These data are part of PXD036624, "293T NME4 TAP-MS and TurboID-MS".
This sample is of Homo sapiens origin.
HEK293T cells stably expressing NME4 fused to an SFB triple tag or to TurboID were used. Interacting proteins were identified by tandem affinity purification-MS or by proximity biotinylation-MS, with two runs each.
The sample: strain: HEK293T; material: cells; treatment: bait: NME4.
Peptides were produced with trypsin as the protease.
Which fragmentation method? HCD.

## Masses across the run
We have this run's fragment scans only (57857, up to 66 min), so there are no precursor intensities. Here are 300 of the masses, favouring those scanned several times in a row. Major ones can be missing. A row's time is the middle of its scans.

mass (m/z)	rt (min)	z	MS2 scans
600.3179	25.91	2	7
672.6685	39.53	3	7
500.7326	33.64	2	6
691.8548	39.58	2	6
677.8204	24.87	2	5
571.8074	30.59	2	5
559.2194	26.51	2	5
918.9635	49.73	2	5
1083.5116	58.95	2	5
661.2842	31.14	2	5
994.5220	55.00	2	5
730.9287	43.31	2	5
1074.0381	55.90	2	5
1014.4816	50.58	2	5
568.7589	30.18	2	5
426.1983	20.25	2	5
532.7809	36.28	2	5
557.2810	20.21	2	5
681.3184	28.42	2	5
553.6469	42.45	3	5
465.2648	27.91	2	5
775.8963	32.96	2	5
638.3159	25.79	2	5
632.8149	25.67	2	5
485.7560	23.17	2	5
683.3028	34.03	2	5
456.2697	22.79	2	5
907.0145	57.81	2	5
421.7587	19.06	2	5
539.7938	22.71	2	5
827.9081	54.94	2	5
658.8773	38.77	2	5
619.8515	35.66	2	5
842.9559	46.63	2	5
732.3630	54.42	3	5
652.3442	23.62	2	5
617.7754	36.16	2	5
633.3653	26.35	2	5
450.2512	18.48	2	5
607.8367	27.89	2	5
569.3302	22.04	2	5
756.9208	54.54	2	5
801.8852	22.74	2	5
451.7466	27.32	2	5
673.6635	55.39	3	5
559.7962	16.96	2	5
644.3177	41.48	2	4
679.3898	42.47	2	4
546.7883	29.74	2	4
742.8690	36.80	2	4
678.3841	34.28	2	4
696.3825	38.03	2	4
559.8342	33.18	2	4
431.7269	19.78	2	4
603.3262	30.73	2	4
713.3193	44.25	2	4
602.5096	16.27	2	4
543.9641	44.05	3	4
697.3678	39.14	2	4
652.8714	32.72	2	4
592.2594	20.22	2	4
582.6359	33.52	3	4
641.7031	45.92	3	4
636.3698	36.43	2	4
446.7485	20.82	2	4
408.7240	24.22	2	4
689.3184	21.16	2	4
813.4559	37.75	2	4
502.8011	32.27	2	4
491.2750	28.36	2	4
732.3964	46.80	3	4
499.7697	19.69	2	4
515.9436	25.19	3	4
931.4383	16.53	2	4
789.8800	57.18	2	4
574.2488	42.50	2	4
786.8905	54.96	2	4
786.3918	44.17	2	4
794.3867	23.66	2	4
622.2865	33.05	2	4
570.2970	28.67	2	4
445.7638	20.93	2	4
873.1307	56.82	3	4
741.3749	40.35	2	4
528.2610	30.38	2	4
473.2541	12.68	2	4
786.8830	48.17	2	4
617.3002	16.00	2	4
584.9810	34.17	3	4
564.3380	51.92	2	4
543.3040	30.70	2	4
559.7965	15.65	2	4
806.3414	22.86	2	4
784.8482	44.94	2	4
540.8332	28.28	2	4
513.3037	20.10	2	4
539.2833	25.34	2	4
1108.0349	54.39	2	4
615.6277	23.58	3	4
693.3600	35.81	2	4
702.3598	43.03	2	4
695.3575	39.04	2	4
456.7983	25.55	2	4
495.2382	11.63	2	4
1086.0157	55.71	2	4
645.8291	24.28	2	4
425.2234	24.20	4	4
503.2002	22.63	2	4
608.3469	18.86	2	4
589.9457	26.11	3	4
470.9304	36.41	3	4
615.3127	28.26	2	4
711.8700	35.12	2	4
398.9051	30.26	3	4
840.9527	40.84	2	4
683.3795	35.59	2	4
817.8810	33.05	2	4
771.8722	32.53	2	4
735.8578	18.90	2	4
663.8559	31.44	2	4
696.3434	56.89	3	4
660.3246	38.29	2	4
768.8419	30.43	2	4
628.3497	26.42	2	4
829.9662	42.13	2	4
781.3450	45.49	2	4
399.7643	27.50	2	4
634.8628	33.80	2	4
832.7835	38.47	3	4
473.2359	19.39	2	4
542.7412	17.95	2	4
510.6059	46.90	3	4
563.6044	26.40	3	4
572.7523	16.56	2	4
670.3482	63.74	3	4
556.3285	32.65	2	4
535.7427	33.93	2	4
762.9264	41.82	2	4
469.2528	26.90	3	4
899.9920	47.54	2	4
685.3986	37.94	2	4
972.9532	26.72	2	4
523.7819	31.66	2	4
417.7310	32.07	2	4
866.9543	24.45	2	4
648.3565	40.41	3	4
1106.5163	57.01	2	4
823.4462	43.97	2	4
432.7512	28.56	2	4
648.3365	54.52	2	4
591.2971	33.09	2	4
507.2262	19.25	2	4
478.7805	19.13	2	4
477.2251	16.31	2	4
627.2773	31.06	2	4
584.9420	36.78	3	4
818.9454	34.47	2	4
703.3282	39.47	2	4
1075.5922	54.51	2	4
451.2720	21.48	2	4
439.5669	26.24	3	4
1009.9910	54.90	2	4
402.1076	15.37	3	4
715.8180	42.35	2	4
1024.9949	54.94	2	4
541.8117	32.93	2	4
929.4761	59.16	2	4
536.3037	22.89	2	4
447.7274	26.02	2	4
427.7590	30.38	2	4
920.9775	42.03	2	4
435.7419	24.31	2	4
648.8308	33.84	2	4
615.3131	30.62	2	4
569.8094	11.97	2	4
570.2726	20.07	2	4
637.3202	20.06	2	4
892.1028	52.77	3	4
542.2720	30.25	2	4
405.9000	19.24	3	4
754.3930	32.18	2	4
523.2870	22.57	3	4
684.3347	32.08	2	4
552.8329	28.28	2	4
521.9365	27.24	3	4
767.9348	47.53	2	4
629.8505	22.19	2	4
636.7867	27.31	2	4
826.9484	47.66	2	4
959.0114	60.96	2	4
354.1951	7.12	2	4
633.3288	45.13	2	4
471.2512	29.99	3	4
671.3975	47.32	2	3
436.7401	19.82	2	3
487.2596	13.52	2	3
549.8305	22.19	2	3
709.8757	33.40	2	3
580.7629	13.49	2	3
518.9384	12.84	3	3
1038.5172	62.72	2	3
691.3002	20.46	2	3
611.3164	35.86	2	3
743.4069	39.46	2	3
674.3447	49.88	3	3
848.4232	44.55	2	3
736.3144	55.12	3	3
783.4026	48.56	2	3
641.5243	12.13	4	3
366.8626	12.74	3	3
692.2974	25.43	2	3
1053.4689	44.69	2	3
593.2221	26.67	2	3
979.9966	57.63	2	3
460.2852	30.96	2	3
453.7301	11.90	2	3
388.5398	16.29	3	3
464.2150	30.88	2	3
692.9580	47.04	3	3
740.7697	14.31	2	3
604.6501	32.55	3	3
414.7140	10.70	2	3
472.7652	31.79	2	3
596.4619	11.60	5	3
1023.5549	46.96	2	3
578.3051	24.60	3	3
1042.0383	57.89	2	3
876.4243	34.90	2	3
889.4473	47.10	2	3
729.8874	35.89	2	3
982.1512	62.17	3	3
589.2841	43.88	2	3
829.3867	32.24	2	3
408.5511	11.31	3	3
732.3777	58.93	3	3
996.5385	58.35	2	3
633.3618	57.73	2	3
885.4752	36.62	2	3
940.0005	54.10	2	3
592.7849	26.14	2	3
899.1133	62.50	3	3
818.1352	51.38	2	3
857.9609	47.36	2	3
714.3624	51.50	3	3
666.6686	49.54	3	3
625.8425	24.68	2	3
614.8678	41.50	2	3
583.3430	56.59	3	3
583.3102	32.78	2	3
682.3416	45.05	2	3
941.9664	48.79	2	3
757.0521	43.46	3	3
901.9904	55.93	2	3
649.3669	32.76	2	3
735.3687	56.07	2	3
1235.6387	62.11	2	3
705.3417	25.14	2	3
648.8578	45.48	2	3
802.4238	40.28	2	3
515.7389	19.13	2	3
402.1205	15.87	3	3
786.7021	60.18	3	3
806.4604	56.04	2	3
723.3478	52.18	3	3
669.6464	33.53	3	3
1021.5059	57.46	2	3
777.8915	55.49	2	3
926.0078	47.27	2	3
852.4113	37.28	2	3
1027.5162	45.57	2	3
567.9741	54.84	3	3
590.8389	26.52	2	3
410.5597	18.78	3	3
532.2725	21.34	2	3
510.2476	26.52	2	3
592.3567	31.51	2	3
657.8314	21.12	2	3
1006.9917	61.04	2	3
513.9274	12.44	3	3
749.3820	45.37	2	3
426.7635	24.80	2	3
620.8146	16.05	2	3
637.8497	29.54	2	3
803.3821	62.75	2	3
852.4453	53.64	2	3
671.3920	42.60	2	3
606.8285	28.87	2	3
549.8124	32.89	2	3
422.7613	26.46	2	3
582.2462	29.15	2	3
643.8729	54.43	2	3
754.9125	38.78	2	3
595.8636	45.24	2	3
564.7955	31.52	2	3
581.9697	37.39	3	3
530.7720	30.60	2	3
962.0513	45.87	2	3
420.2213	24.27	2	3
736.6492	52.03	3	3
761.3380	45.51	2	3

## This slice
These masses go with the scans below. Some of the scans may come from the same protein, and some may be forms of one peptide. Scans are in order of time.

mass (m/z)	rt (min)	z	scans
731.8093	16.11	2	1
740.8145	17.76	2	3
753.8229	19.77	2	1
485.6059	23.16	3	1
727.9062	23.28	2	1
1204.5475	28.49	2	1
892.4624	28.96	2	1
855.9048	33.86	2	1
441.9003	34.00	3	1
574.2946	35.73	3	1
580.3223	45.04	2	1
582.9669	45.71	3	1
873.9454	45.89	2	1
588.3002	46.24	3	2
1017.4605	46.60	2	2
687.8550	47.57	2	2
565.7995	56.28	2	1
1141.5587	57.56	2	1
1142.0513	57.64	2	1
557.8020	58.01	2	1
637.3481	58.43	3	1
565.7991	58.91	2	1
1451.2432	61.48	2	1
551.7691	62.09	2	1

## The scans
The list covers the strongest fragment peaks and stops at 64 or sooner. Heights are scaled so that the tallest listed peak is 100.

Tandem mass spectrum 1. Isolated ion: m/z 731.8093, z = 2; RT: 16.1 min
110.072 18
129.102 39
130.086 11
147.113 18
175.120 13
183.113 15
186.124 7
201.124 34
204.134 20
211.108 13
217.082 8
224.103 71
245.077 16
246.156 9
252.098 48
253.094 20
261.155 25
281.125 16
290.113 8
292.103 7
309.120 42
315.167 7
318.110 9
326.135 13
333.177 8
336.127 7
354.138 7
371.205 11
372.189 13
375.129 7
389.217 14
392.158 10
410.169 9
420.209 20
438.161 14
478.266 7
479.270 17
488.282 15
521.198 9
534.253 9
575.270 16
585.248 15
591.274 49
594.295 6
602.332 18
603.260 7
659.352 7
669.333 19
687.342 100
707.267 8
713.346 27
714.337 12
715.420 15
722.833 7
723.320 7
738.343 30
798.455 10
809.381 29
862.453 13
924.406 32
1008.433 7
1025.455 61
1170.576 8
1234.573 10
Peaks accounted for: 147.11 -> y1 | 204.13 -> y2 | 333.18 -> y3 | 420.21 -> y4 | 534.25 -> y5 | 591.27 -> y6 | 738.34 -> y7 | 809.38 -> y8 | 924.41 -> y9 | 1025.46 -> y10 | 252.10 -> b3 | 309.12 -> b4 | 438.16 -> b5 | 129.10 -> y1-18 | 130.09 -> y1-17 | 186.12 -> y2-18 | 315.17 -> y3-18 | 1008.43 -> y10-17 | 521.20 -> b6-18 | 707.27 -> b8-18 | 224.10 -> a3 | 281.13 -> a4 | 410.17 -> a5 | 217.08 -> int. TD
Candidate: D[-18.0106]GPGETDAFGNSEGK [0.75]; alternatively DGPGE[-18.0106]TDAFGNSEGK [0.10]

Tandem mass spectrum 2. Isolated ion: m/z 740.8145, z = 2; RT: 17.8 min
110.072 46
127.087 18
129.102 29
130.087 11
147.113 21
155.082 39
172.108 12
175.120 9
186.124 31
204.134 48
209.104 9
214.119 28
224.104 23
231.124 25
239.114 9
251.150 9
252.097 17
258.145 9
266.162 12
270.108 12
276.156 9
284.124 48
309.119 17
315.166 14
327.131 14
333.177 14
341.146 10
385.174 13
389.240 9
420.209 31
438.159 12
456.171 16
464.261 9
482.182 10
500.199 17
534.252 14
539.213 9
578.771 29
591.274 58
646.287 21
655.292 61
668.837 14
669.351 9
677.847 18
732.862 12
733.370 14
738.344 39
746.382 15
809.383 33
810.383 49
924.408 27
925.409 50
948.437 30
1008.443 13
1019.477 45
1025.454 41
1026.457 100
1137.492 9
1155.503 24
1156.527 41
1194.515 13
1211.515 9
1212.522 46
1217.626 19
Peaks accounted for: 147.11 -> y1 | 204.13 -> y2 | 333.18 -> y3 | 420.21 -> y4 | 534.25 -> y5 | 591.27 -> y6 | 738.34 -> y7 | 809.38 -> y8 | 924.41 -> y9 | 1025.45 -> y10 | 1211.52 -> y12 | 270.11 -> b3 | 327.13 -> b4 | 456.17 -> b5 | 129.10 -> y1-18 | 130.09 -> y1-17 | 186.12 -> y2-18 | 315.17 -> y3-18 | 252.10 -> b3-18 | 309.12 -> b4-18 | 438.16 -> b5-18 | 539.21 -> b6-18 | 284.12 -> int. PGE | 341.15 -> int. GPGE | 385.17 -> int. PGET | 500.20 -> int. PGETD
Candidate: DGPGETDAFGNSEGK [0.99]

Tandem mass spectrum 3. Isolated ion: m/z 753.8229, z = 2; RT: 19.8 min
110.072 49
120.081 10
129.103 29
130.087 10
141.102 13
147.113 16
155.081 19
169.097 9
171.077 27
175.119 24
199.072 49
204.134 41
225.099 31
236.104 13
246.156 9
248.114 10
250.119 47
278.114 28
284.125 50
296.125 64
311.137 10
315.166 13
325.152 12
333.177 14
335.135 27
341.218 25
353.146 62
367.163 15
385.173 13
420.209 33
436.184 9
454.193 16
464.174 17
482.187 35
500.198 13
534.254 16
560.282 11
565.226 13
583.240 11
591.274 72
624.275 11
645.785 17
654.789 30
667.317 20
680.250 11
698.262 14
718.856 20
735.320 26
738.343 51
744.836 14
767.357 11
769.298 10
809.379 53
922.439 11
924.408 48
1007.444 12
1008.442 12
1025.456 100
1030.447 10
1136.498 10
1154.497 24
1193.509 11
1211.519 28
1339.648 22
Against scan 2, the neutral mass is about 26.02 Da heavier. Recurring here: that scan's y4, y5, y6, y7, y8, y9, y10 and y12. Moved by the same mass: that scan's b3 to 296.13, b4 to 353.15, b5 to 482.19.
Peaks accounted for: 147.11 -> y1 | 204.13 -> y2 | 333.18 -> y3 | 420.21 -> y4 | 534.25 -> y5 | 591.27 -> y6 | 738.34 -> y7 | 809.38 -> y8 | 924.41 -> y9 | 1025.46 -> y10 | 1154.50 -> y11 | 1211.52 -> y12 | 654.79 -> y13^2+ | 199.07 -> b2 | 296.13 -> b3 | 353.15 -> b4 | 482.19 -> b5 | 583.24 -> b6 | 698.26 -> b7 | 769.30 -> b8 | 129.10 -> y1-18 | 130.09 -> y1-17 | 315.17 -> y3-18 | 454.19 -> y9-17^2+ | 1007.44 -> y10-18 | 1193.51 -> y12-18 | 645.79 -> y13-18^2+ | 278.11 -> b3-18 | 335.14 -> b4-18 | 464.17 -> b5-18 | 565.23 -> b6-18 | 680.25 -> b7-18 | 171.08 -> a2 | 325.15 -> a4 | 155.08 -> int. GP | 284.13 -> int. PGE | 385.17 -> int. PGET | 500.20 -> int. PGETD | 120.08 -> immonium F | 1008.44 -> y10-18 isotope
Candidate: [+26.0157]-DGPGETDAFGNSEGK [0.85]

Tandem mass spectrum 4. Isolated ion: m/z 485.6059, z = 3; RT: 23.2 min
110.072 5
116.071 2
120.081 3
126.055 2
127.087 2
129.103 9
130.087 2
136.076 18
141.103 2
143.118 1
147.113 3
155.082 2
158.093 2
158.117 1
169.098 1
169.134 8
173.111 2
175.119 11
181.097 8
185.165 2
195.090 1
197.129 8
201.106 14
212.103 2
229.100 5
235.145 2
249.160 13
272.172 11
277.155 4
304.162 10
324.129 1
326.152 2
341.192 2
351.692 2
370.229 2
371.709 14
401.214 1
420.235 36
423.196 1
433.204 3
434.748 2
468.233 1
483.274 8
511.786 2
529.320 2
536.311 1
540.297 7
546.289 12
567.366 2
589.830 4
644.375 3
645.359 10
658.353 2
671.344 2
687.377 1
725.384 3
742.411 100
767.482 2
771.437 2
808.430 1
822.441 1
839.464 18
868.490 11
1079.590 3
Peaks accounted for: 175.12 -> y1 | 272.17 -> y2 | 401.21 -> y3 | 658.35 -> y5 | 771.44 -> y6 | 868.49 -> y7 | 434.75 -> y7^2+ | 483.27 -> y8^2+ | 511.79 -> y9^2+ | 1079.59 -> y10 | 540.30 -> y10^2+ | 589.83 -> y11^2+ | 277.16 -> b2 | 158.09 -> y1-17 | 249.16 -> a2 | 212.10 -> int. GGP | 136.08 -> immonium Y
Candidate: LYVGGPPLEKEPR [0.99]
Probable co-eluting peptide: MPPVLEER/2 at m/z 485.75, with 229.10 -> b2 | 304.16 -> y2 | 326.15 -> b3 | 433.20 -> y3 | 546.29 -> y4 | 645.36 -> y5 | 742.41 -> y6 | 839.46 -> y7

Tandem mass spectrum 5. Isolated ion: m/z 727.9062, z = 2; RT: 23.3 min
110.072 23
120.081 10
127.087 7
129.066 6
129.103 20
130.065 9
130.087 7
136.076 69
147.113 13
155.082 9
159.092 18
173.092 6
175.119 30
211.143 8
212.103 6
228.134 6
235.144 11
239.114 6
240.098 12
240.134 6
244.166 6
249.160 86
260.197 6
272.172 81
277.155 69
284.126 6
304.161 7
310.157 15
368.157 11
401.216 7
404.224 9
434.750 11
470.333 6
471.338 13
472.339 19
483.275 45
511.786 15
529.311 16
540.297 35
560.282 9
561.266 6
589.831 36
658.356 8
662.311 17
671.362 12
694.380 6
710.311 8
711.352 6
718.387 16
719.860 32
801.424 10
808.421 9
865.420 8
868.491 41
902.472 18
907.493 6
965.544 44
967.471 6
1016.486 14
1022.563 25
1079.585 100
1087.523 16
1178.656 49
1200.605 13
The same neutral mass as scan 4, in a different charge state and at about the same time. The peaks in common include that scan's y5, y7, y7^2+, y8^2+, y9^2+, y10, y10^2+ and y11^2+.
Peaks accounted for: 175.12 -> y1 | 272.17 -> y2 | 401.22 -> y3 | 529.31 -> y4 | 658.36 -> y5 | 868.49 -> y7 | 434.75 -> y7^2+ | 965.54 -> y8 | 483.28 -> y8^2+ | 1022.56 -> y9 | 511.79 -> y9^2+ | 1079.59 -> y10 | 540.30 -> y10^2+ | 1178.66 -> y11 | 589.83 -> y11^2+ | 671.36 -> y12^2+ | 277.16 -> b2 | 249.16 -> a2 | 127.09 -> int. GP-28 | 155.08 -> int. GP | 211.14 -> int. PL | 212.10 -> int. GGP | 694.38 -> int. PPLEKE | 136.08 -> immonium Y
Candidate: LYVGGPPLEKEPR [0.99]

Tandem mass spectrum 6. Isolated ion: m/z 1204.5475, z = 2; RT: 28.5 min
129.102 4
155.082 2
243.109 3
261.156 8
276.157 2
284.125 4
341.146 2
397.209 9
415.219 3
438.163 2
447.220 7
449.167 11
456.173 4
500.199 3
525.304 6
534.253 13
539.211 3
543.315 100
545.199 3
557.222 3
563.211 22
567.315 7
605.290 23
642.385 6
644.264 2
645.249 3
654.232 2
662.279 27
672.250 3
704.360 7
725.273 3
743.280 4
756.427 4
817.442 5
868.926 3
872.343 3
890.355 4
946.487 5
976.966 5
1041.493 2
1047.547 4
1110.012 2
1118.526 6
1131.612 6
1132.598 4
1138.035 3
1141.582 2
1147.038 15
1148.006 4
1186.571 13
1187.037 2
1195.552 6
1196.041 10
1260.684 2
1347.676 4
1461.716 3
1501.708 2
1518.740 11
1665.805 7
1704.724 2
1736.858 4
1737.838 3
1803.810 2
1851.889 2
Compared with scan 2, the neutral mass is about 927.47 Da heavier. The peaks in common include that scan's b5. Moved by the same mass: scan 2's y2 to 1131.61 (y11 here), y4 to 1347.68 (y13 here), y5 to 1461.72 (y14 here), y6 to 1518.74 (y15 here), y7 to 1665.81 (y16 here).
Peaks accounted for: 261.16 -> y2 | 447.22 -> y4 | 534.25 -> y5 | 605.29 -> y6 | 704.36 -> y7 | 817.44 -> y8 | 946.49 -> y9 | 1131.61 -> y11 | 1347.68 -> y13 | 1461.72 -> y14 | 1518.74 -> y15 | 1665.81 -> y16 | 1736.86 -> y17 | 868.93 -> y17^2+ | 1851.89 -> y18 | 976.97 -> y19^2+ | 1041.49 -> y20^2+ | 1118.53 -> y22^2+ | 1147.04 -> y23^2+ | 456.17 -> b5 | 557.22 -> b6 | 672.25 -> b7 | 743.28 -> b8 | 890.36 -> b9 | 1704.72 -> b17 | 1803.81 -> b18 | 129.10 -> y1-18 | 1501.71 -> y15-17 | 1110.01 -> y22-17^2+ | 1138.04 -> y23-18^2+ | 438.16 -> b5-18 | 539.21 -> b6-18 | 654.23 -> b7-18 | 725.27 -> b8-18 | 872.34 -> b9-18 | 1195.55 -> prec-18^2+ | 1196.04 -> prec-17^2+ | 155.08 -> int. GP | 284.13 -> int. PGE | 341.15 -> int. GPGE | 500.20 -> int. PGETD
Candidate: DGPGETDAFGNSEGKELVASGENK [0.99]

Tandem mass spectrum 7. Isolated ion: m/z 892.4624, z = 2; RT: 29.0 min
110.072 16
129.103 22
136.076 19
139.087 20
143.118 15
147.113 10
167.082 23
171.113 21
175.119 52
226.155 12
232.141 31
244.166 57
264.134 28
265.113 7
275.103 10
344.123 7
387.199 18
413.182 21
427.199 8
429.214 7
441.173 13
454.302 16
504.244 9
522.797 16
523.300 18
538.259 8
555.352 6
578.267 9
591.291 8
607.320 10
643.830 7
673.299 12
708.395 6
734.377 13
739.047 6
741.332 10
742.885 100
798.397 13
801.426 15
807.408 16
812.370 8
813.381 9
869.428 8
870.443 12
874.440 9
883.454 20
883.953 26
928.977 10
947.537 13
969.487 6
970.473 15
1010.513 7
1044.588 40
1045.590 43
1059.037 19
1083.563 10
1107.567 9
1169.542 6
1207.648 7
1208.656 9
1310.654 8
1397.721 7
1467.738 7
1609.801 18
Peaks accounted for: 175.12 -> y1 | 387.20 -> y3 | 643.83 -> y11^2+ | 742.89 -> y13^2+ | 807.41 -> y14^2+ | 171.11 -> b2 | 1397.72 -> b13 | 1609.80 -> b15 | 869.43 -> y8-17 | 970.47 -> y9-17 | 1083.56 -> y10-17 | 1467.74 -> y13-17 | 734.38 -> y13-17^2+ | 143.12 -> a2 | 883.45 -> prec-18^2+ | 883.95 -> prec-17^2+
Candidate: AVEPTWLTASNARPDR [0.90]

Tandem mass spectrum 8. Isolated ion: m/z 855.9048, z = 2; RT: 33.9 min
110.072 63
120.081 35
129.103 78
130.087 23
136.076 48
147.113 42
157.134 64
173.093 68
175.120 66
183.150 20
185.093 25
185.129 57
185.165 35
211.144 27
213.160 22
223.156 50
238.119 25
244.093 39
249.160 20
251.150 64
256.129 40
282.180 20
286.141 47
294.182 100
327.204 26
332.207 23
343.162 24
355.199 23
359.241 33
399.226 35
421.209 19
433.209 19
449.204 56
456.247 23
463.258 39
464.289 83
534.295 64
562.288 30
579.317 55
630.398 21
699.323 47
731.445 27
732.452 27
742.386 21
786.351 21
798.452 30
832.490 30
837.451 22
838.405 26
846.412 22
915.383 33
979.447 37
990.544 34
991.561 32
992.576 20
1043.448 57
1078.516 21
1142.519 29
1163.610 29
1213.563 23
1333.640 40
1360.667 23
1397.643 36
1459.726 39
Peaks accounted for: 175.12 -> y1 | 786.35 -> y6 | 915.38 -> y7 | 1043.45 -> y8 | 1142.52 -> y9 | 1213.56 -> y10 | 1397.64 -> y12 | 699.32 -> y12^2+ | 185.13 -> b2 | 979.45 -> y8-64 | 1078.52 -> y9-64 | 1333.64 -> y12-64 | 157.13 -> a2 | 120.08 -> immonium F
Candidate: ALEPSAVQEEFM[+15.9949]TSR [0.99]

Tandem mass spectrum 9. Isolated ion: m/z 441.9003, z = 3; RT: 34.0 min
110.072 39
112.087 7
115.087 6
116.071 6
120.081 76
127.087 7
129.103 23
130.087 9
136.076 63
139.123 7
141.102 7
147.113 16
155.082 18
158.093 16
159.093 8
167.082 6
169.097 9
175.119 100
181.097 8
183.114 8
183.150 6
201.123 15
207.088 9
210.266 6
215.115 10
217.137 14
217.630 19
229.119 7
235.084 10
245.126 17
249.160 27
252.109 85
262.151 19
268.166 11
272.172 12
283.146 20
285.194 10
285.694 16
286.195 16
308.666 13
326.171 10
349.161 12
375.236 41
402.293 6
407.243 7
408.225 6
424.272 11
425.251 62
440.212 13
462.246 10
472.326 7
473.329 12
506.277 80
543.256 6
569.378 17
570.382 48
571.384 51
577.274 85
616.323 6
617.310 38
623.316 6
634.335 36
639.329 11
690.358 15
Peaks accounted for: 175.12 -> y1 | 262.15 -> y2 | 375.24 -> y3 | 506.28 -> y4 | 634.34 -> y5 | 252.11 -> b2 | 349.16 -> b3 | 462.25 -> b4 | 577.27 -> b5 | 690.36 -> b6 | 158.09 -> y1-17 | 245.13 -> y2-17 | 616.32 -> y5-18 | 617.31 -> y5-17 | 308.67 -> y5-18^2+ | 235.08 -> b2-17 | 183.11 -> int. LS-18 | 201.12 -> int. LS | 229.12 -> int. LD | 326.17 -> int. PLD | 440.21 -> int. NPLD | 110.07 -> immonium H | 112.09 -> immonium R-17
Candidate: HNPLDIQMLSR [0.99]

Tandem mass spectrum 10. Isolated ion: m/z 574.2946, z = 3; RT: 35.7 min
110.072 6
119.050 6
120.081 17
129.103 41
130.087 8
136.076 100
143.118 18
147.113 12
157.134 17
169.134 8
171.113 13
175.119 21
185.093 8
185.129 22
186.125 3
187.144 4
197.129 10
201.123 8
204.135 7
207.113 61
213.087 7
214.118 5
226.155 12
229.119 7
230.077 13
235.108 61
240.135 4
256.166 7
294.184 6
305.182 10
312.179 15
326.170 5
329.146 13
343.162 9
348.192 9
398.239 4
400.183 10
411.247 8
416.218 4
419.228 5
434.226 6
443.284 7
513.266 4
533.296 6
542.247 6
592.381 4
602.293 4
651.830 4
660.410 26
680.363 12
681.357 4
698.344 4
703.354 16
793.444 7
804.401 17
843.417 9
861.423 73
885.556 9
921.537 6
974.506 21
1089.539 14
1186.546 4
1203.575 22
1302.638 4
Peaks accounted for: 175.12 -> y1 | 312.18 -> y2 | 411.25 -> y3 | 703.35 -> y5 | 804.40 -> y6 | 861.42 -> y7 | 974.51 -> y8 | 1089.54 -> y9 | 1203.58 -> y10 | 602.29 -> y10^2+ | 1302.64 -> y11 | 651.83 -> y11^2+ | 235.11 -> b2 | 348.19 -> b3 | 419.23 -> b4 | 1186.55 -> y10-17 | 843.42 -> b8-17 | 207.11 -> a2 | 143.12 -> int. AV-28 | 157.13 -> int. AI-28 | 171.11 -> int. AV | 185.13 -> int. AI | 186.13 -> int. VN-28 | 201.12 -> int. DL-28 | 214.12 -> int. VN | 229.12 -> int. DL | 230.08 -> int. ND | 256.17 -> int. AIA | 329.15 -> int. VND | 343.16 -> int. NDL | 398.24 -> int. IAVN | 400.18 -> int. AVND | 110.07 -> immonium H | 136.08 -> immonium Y
Candidate: YAIAVNDLGTEYVHR [0.99]

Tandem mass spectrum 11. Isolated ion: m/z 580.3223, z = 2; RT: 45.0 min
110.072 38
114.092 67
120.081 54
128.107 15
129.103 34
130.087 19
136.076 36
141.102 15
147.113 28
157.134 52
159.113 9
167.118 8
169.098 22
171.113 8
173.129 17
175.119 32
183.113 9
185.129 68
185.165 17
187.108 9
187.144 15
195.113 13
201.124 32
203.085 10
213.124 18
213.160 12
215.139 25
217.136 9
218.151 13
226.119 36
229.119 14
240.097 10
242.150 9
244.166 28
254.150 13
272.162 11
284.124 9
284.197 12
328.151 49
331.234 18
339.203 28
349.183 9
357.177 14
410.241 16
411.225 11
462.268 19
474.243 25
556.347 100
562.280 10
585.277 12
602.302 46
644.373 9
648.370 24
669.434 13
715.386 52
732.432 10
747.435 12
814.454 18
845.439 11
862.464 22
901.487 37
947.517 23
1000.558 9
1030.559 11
Peaks accounted for: 147.11 -> y1 | 218.15 -> y2 | 331.23 -> y3 | 556.35 -> y5 | 669.43 -> y6 | 947.52 -> y8 | 213.12 -> b2 | 328.15 -> b3 | 129.10 -> y1-18 | 130.09 -> y1-17 | 201.12 -> y2-17 | 1000.56 -> y9-18 | 195.11 -> b2-18 | 114.09 -> a1 | 185.13 -> a2 | 339.20 -> int. IPQ | 410.24 -> int. PQLA | 136.08 -> immonium Y
Candidate: [+42.0106]-VADYIPQLAK [0.85]

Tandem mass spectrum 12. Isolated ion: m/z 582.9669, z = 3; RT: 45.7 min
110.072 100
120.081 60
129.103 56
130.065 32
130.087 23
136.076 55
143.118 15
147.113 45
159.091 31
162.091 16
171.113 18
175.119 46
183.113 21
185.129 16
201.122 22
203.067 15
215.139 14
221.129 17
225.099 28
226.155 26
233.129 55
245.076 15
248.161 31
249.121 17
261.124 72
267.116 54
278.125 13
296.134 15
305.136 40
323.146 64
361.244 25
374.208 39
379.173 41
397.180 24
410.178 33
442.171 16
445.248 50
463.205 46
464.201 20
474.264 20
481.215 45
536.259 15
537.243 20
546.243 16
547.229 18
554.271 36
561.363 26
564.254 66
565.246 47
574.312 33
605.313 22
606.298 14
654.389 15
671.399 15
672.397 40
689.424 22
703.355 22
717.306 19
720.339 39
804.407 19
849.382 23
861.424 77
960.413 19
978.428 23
Compared with scan 10, the neutral mass is about 26.02 Da heavier. The peaks in common include scan 10's y1, y5, y6 and y7. Moved by the same mass: that scan's b2 to 261.12, b3 to 374.21, b4 to 445.25.
Peaks accounted for: 175.12 -> y1 | 574.31 -> y4 | 703.36 -> y5 | 804.41 -> y6 | 861.42 -> y7 | 261.12 -> b2 | 374.21 -> b3 | 445.25 -> b4 | 536.26 -> y9-18^2+ | 162.09 -> a1 | 233.13 -> a2 | 110.07 -> immonium H | 136.08 -> immonium Y
Candidate: [+26.0157]-YAIAVNDLGTEYVHR [0.90]

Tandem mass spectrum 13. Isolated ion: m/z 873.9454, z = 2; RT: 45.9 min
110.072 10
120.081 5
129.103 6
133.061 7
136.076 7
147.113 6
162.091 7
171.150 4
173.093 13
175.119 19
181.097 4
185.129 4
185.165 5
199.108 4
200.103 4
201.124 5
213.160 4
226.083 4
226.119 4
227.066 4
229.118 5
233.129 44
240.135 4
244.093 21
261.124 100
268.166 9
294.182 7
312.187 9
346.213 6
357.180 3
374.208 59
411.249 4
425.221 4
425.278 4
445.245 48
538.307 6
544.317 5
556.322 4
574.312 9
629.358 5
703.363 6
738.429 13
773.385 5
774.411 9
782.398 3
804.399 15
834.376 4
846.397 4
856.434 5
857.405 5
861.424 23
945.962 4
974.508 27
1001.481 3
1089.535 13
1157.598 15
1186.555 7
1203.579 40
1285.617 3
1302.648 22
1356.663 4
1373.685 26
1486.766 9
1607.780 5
Same neutral mass as scan 12, at another charge and at about the same time. Shared peaks include that scan's b2, b3, b4, y1, y4, y6 and y7.
Peaks accounted for: 175.12 -> y1 | 411.25 -> y3 | 574.31 -> y4 | 804.40 -> y6 | 861.42 -> y7 | 974.51 -> y8 | 1089.54 -> y9 | 1203.58 -> y10 | 1302.65 -> y11 | 1373.69 -> y12 | 1486.77 -> y13 | 261.12 -> b2 | 374.21 -> b3 | 445.25 -> b4 | 544.32 -> b5 | 773.39 -> b7 | 1186.56 -> y10-17 | 1285.62 -> y11-17 | 1356.66 -> y12-17 | 162.09 -> a1 | 233.13 -> a2 | 346.21 -> a3 | 185.13 -> int. AI | 201.12 -> int. DL-28 | 229.12 -> int. DL | 110.07 -> immonium H | 136.08 -> immonium Y
Candidate: [+26.0157]-YAIAVNDLGTEYVHR [0.90]

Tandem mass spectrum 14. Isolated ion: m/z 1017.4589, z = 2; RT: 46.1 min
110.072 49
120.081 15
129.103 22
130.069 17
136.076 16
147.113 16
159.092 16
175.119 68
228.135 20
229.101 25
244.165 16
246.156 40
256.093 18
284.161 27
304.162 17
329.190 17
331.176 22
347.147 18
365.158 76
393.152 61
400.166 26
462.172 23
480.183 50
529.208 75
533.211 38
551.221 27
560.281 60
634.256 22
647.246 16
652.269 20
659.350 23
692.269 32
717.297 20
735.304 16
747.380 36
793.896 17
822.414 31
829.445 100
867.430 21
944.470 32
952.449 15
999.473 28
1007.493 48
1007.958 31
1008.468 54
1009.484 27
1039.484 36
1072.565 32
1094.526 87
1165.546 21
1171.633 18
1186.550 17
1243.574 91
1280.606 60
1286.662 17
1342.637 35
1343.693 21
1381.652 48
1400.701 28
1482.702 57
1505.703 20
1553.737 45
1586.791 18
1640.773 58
Peaks accounted for: 175.12 -> y1 | 304.16 -> y2 | 952.45 -> y8 | 1039.48 -> y9 | 1186.55 -> y10 | 1243.57 -> y11 | 1342.64 -> y12 | 1505.70 -> y13 | 229.10 -> b2 | 400.17 -> b4 | 529.21 -> b5 | 692.27 -> b6 | 130.07 -> a1 | 120.08 -> immonium F | 136.08 -> immonium Y
Candidate: [+26.0157]-MAGNEYVGFSNATFQSER [0.85]

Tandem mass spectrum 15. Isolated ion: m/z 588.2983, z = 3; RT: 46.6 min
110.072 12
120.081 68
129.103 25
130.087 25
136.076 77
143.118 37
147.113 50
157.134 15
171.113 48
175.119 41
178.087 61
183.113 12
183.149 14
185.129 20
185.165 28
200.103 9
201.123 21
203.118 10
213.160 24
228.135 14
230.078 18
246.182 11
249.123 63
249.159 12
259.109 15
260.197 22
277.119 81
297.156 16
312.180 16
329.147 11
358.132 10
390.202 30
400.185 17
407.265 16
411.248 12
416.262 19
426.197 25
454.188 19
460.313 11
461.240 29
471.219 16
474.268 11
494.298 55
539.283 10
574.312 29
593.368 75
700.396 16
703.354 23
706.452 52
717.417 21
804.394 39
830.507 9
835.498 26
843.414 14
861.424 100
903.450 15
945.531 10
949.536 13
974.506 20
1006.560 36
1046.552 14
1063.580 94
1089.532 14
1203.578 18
Compared with scan 10, the neutral mass is about 42.01 Da heavier. The peaks in common include that scan's y2, y3, y5, y6, y7, y8, y9 and y10. Shifted by that mass: that scan's b2 to 277.12, b3 to 390.20, b4 to 461.24.
Peaks accounted for: 175.12 -> y1 | 312.18 -> y2 | 411.25 -> y3 | 574.31 -> y4 | 703.35 -> y5 | 804.39 -> y6 | 861.42 -> y7 | 974.51 -> y8 | 1089.53 -> y9 | 1203.58 -> y10 | 277.12 -> b2 | 390.20 -> b3 | 461.24 -> b4 | 843.41 -> y7-18 | 259.11 -> b2-18 | 178.09 -> a1 | 249.12 -> a2 | 329.15 -> int. VND | 400.19 -> int. AVND | 110.07 -> immonium H | 136.08 -> immonium Y
Candidate: [+42.0106]-YAIAVNDLGTEYVHR [0.85]

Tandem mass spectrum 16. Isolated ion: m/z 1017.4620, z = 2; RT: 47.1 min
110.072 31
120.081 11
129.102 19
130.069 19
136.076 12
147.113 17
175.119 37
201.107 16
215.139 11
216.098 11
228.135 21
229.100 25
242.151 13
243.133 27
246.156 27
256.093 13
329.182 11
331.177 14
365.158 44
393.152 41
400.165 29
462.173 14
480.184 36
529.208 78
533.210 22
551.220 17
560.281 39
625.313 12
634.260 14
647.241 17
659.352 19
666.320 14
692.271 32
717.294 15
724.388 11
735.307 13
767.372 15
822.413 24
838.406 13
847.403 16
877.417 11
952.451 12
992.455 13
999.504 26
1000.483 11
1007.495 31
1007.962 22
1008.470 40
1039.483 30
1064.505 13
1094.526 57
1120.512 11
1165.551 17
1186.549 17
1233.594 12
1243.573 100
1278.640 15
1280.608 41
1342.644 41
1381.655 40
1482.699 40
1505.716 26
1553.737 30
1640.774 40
Same precursor as scan 14. The peaks in common include scan 14's b6, y1, y8, y9, y10, y11, y12 and y13.
Peaks accounted for: 175.12 -> y1 | 666.32 -> y5 | 767.37 -> y6 | 838.41 -> y7 | 952.45 -> y8 | 1039.48 -> y9 | 1186.55 -> y10 | 1243.57 -> y11 | 1342.64 -> y12 | 1505.72 -> y13 | 229.10 -> b2 | 400.17 -> b4 | 529.21 -> b5 | 692.27 -> b6 | 130.07 -> a1 | 201.11 -> a2 | 120.08 -> immonium F | 136.08 -> immonium Y
Candidate: [+26.0157]-MAGNEYVGFSNATFQSER [0.85]

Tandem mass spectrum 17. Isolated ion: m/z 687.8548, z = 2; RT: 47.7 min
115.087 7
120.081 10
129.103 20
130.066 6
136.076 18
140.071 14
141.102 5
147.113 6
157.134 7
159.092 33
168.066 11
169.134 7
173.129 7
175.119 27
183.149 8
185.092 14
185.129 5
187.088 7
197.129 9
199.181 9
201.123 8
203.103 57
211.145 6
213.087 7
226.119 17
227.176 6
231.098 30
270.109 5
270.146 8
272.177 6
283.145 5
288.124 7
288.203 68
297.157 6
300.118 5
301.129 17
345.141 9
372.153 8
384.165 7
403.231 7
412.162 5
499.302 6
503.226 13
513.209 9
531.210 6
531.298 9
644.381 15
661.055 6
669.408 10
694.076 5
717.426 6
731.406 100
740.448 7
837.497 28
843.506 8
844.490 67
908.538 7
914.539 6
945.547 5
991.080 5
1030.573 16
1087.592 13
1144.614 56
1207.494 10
Peaks accounted for: 175.12 -> y1 | 288.20 -> y2 | 403.23 -> y3 | 731.41 -> y6 | 844.49 -> y7 | 1030.57 -> y8 | 1087.59 -> y9 | 1144.61 -> y10 | 231.10 -> b2 | 345.14 -> b4 | 213.09 -> b2-18 | 270.11 -> b3-18 | 513.21 -> b5-18 | 203.10 -> a2 | 173.13 -> int. IS-28 | 201.12 -> int. IS | 301.13 -> int. GGW | 159.09 -> immonium W
Candidate: TEGGWISLQDLR [0.99]

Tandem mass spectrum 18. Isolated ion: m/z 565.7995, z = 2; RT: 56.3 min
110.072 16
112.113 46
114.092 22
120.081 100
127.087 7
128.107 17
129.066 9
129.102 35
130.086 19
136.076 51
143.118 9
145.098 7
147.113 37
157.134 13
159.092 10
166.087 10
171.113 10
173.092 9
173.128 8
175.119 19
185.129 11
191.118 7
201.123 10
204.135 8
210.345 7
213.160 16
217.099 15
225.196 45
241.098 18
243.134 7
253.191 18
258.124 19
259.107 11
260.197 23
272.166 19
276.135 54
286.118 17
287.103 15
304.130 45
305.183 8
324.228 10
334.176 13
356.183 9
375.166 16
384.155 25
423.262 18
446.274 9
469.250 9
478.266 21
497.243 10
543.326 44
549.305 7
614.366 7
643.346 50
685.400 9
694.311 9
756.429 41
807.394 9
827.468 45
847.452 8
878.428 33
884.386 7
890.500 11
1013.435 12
Peaks accounted for: 147.11 -> y1 | 260.20 -> y2 | 423.26 -> y3 | 643.35 -> y5 | 756.43 -> y6 | 827.47 -> y7 | 304.13 -> b2 | 375.17 -> b3 | 129.10 -> y1-18 | 130.09 -> y1-17 | 286.12 -> b2-18 | 287.10 -> b2-17 | 129.07 -> a1 | 276.14 -> a2 | 143.12 -> int. IG-28 | 157.13 -> int. AI-28 | 171.11 -> int. IG | 185.13 -> int. AI | 334.18 -> int. IGY | 384.16 -> int. GYY | 497.24 -> int. IGYY | 120.08 -> immonium F | 136.08 -> immonium Y
Candidate: [+42.0106]-NFAIGYYLK [0.50]

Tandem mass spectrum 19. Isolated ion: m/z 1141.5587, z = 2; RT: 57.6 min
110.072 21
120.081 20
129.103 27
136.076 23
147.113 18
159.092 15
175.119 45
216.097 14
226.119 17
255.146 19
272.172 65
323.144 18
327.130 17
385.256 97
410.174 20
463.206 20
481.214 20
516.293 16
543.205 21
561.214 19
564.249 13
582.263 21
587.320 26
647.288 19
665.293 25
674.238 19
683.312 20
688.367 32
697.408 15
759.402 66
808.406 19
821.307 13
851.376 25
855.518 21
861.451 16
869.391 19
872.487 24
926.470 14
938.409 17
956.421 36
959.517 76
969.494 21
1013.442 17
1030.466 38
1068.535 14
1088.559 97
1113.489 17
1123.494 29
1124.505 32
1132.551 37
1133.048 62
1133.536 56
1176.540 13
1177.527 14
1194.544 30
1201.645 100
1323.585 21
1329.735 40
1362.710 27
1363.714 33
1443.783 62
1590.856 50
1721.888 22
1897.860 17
Peaks accounted for: 175.12 -> y1 | 272.17 -> y2 | 385.26 -> y3 | 587.32 -> y5 | 688.37 -> y6 | 759.40 -> y7 | 872.49 -> y8 | 959.52 -> y9 | 1088.56 -> y10 | 1201.65 -> y11 | 1329.74 -> y12 | 1443.78 -> y13 | 1590.86 -> y14 | 1721.89 -> y15 | 861.45 -> y15^2+ | 969.49 -> y17^2+ | 216.10 -> b3 | 561.21 -> b6 | 1194.54 -> b11 | 1323.59 -> b12 | 1897.86 -> b18 | 255.15 -> y2-17 | 327.13 -> b4-18 | 543.21 -> b6-18 | 674.24 -> b7-18 | 821.31 -> b8-18 | 1176.54 -> b11-18 | 1177.53 -> b11-17 | 1132.55 -> prec-18^2+ | 1133.05 -> prec-17^2+ | 120.08 -> immonium F
Candidate: GGTESEMFNKLESIATSDIPR [0.99]

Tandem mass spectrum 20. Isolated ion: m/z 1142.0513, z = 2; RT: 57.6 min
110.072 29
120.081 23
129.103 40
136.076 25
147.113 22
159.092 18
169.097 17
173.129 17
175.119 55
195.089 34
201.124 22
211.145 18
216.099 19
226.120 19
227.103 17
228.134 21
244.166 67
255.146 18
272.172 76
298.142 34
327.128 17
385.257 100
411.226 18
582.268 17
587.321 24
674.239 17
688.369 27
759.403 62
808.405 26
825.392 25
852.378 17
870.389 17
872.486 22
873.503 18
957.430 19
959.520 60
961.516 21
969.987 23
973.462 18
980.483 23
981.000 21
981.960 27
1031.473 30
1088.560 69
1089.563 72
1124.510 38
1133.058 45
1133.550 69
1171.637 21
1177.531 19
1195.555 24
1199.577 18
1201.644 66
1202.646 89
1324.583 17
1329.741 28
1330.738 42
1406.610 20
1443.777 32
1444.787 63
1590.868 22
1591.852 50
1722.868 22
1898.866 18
Against scan 19, this peptide measures about 0.99 Da heavier. Shared peaks include scan 19's y5, y6, y7, y8, y9, y10, y11 and y12. Shifted by that mass: scan 19's b12 to 1324.58, b18 to 1898.87, y13 to 1444.79, y14 to 1591.85, y15 to 1722.87.
Peaks accounted for: 175.12 -> y1 | 272.17 -> y2 | 385.26 -> y3 | 587.32 -> y5 | 688.37 -> y6 | 759.40 -> y7 | 872.49 -> y8 | 959.52 -> y9 | 1088.56 -> y10 | 1201.64 -> y11 | 1329.74 -> y12 | 1444.79 -> y13 | 1591.85 -> y14 | 1722.87 -> y15 | 969.99 -> y17^2+ | 216.10 -> b3 | 1324.58 -> b12 | 1898.87 -> b18 | 255.15 -> y2-17 | 327.13 -> b4-18 | 674.24 -> b7-18 | 1177.53 -> b11-18 | 1133.06 -> prec-18^2+ | 1133.55 -> prec-17^2+ | 173.13 -> int. SI-28 | 201.12 -> int. SI | 211.15 -> int. IP | 120.08 -> immonium F | 1089.56 -> y10 isotope | 1202.65 -> y11 isotope | 1330.74 -> y12 isotope
Candidate: GGTESEMFN[+0.9840]KLESIATSDIPR [0.95]

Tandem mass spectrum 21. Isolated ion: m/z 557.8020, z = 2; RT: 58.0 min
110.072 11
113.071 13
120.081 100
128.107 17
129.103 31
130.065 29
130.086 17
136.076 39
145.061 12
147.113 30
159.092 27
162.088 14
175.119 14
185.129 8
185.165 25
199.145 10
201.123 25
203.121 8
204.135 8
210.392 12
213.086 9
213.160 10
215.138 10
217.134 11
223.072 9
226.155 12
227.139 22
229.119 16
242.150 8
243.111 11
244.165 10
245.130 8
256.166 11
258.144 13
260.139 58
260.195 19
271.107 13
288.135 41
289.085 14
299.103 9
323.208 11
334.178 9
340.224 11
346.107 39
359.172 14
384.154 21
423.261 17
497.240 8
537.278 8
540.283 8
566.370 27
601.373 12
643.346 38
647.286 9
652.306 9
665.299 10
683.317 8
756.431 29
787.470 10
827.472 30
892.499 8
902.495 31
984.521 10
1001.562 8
Peaks accounted for: 147.11 -> y1 | 260.20 -> y2 | 423.26 -> y3 | 643.35 -> y5 | 756.43 -> y6 | 827.47 -> y7 | 288.14 -> b2 | 359.17 -> b3 | 129.10 -> y1-18 | 130.09 -> y1-17 | 271.11 -> b2-17 | 113.07 -> a1 | 260.14 -> a2 | 242.15 -> int. AIG | 334.18 -> int. IGY | 384.15 -> int. GYY | 497.24 -> int. IGYY | 120.08 -> immonium F | 136.08 -> immonium Y
Candidate: [+26.0157]-NFAIGYYLK [0.75]

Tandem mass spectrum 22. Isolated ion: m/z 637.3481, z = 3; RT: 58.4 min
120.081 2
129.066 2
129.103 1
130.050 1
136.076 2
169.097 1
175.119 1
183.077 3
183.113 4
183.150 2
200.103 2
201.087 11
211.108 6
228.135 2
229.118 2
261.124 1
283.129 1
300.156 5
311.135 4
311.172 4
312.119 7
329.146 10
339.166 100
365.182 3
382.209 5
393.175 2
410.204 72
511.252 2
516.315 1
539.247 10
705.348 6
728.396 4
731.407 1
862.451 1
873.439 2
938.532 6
Peaks accounted for: 175.12 -> y1 | 516.32 -> y4 | 728.40 -> y6 | 938.53 -> y8 | 705.35 -> b6 | 873.44 -> b8
Candidate: [+26.0157]-HGLWGQPAVPLPDVELR [0.35]

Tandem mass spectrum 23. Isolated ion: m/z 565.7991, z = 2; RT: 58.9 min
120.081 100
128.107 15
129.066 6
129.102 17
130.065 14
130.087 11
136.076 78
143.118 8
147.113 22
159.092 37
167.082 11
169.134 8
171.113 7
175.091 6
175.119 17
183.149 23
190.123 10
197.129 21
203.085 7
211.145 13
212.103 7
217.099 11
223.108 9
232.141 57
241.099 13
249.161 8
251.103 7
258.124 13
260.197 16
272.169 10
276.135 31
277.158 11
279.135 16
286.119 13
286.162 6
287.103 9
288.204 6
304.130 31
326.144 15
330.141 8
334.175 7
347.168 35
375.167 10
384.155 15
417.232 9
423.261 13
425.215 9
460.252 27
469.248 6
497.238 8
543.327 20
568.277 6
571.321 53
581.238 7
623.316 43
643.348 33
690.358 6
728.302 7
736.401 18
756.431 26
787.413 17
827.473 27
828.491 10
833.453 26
Peaks accounted for: 147.11 -> y1 | 260.20 -> y2 | 423.26 -> y3 | 643.35 -> y5 | 756.43 -> y6 | 827.47 -> y7 | 304.13 -> b2 | 375.17 -> b3 | 129.10 -> y1-18 | 130.09 -> y1-17 | 286.12 -> b2-18 | 287.10 -> b2-17 | 129.07 -> a1 | 276.14 -> a2 | 347.17 -> a3 | 334.18 -> int. IGY | 384.16 -> int. GYY | 497.24 -> int. IGYY | 120.08 -> immonium F | 136.08 -> immonium Y
Candidate: [+42.0106]-NFAIGYYLK [0.70]

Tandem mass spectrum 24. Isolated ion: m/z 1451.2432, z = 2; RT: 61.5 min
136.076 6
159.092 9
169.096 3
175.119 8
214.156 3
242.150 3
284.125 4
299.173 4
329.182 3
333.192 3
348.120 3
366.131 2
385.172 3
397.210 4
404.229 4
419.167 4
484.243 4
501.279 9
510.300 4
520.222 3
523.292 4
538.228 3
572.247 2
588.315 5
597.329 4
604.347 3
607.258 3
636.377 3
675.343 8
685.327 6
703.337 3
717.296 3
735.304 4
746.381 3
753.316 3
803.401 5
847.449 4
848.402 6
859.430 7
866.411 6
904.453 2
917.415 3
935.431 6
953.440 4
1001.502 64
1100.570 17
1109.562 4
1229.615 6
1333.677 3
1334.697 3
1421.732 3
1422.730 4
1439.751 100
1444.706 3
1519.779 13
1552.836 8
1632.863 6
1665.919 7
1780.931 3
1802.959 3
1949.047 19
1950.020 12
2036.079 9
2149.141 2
Peaks accounted for: 175.12 -> y1 | 404.23 -> y3 | 501.28 -> y4 | 588.32 -> y5 | 675.34 -> y6 | 746.38 -> y7 | 803.40 -> y8 | 904.45 -> y9 | 1001.50 -> y10 | 1100.57 -> y11 | 1229.62 -> y12 | 1439.75 -> y14 | 1552.84 -> y15 | 1665.92 -> y16 | 1780.93 -> y17 | 1949.05 -> y19 | 2036.08 -> y20 | 2149.14 -> y21 | 538.23 -> b4 | 753.32 -> b6 | 866.41 -> b7 | 953.44 -> b8 | 1421.73 -> y14-18 | 1422.73 -> y14-17 | 419.17 -> b3-18 | 520.22 -> b4-18 | 607.26 -> b5-18 | 735.30 -> b6-18 | 848.40 -> b7-18 | 935.43 -> b8-18 | 1444.71 -> b13-18 | 169.10 -> int. PA | 214.16 -> int. QL-28 | 242.15 -> int. QL | 284.13 -> int. PAD | 329.18 -> int. SQL | 397.21 -> int. PADL | 136.08 -> immonium Y | 159.09 -> immonium W
Candidate: YSWTSQLSPADLIPLEVPTGASSPTQR [0.99]

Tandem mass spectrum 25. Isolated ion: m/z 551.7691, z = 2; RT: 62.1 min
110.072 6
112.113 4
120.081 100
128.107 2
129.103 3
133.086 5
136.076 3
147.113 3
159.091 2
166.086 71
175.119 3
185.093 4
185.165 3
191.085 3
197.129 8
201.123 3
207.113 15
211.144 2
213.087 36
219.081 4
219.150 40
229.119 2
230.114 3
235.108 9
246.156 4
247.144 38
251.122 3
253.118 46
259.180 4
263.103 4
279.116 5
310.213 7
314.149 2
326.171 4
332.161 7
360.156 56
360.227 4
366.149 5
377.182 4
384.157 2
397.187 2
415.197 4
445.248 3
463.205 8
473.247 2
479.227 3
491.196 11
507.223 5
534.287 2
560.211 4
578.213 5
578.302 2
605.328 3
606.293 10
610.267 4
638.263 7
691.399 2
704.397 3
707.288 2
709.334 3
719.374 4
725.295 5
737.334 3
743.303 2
Peaks accounted for: 166.09 -> y1 | 253.12 -> y2 | 384.16 -> y3 | 743.30 -> y6 | 247.14 -> b2 | 360.23 -> b3 | 719.37 -> b6 | 235.11 -> y2-18 | 366.15 -> y3-18 | 725.30 -> y6-18 | 219.15 -> a2 | 185.09 -> int. PD-28 | 191.09 -> int. MS-28 | 211.14 -> int. IP | 213.09 -> int. PD | 219.08 -> int. MS | 251.12 -> int. FM-28 | 263.10 -> int. DF | 279.12 -> int. FM | 310.21 -> int. VIP | 326.17 -> int. IPD | 360.16 -> int. PDF | 491.20 -> int. PDFM | 120.08 -> immonium F
Candidate: FVIPDFMSF [0.98]

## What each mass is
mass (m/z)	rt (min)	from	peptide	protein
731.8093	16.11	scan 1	D[-18.0106]GPGETDAFGNSEGK (site uncertain)	GLS
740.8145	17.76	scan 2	DGPGETDAFGNSEGK	GLS
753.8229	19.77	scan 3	[+26.0157]-DGPGETDAFGNSEGK	GLS
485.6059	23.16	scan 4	LYVGGPPLEKEPR	POLG
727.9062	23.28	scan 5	LYVGGPPLEKEPR	POLG
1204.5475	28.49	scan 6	DGPGETDAFGNSEGKELVASGENK	GLS
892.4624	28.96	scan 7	AVEPTWLTASNARPDR	POLG
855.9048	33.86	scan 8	ALEPSAVQEEFM[+15.9949]TSR	POLG
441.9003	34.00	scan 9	HNPLDIQMLSR	POLG
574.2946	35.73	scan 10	YAIAVNDLGTEYVHR	GLS
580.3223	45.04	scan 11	[+42.0106]-VADYIPQLAK	GLS
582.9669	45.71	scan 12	[+26.0157]-YAIAVNDLGTEYVHR	GLS
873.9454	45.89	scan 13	[+26.0157]-YAIAVNDLGTEYVHR	GLS
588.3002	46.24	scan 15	[+42.0106]-YAIAVNDLGTEYVHR	GLS
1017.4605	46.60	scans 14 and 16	[+26.0157]-MAGNEYVGFSNATFQSER	GLS
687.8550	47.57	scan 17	TEGGWISLQDLR	POLG
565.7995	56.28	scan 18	[+42.0106]-NFAIGYYLK (only a guess)	GLS, if the peptide is right
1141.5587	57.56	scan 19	GGTESEMFNKLESIATSDIPR	POLG
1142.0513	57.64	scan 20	GGTESEMFN[+0.9840]KLESIATSDIPR	POLG
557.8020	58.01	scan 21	[+26.0157]-NFAIGYYLK (uncertain)	GLS, if the peptide is right
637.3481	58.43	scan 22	[+26.0157]-HGLWGQPAVPLPDVELR (only a guess)	POLG, if the peptide is right
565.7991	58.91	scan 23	[+42.0106]-NFAIGYYLK (uncertain)	GLS, if the peptide is right
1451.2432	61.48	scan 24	YSWTSQLSPADLIPLEVPTGASSPTQR	POLG
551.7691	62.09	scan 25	FVIPDFMSF	GLS

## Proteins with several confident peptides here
- Scans 1, 2, 3, 6, 10, 11, 12, 13, 14, 15, 16 and 25: 6 peptides of Glutaminase kidney isoform, mitochondrial (GLS, O94925). These scans cover residues 107-130, 219-227, 246-255, 293-307 and 365-382 of its 669 residues. Scans 18, 21 and 23 may belong here too.
- Scans 4, 5, 7, 8, 9, 17, 19, 20 and 24: 7 peptides of DNA polymerase subunit gamma-1 (POLG, P54098). These scans cover residues 71-81, 233-259, 362-374, 854-869, 1015-1026, 1051-1071 and 1082-1096 of its 1239 residues. Scan 22 may belong here too.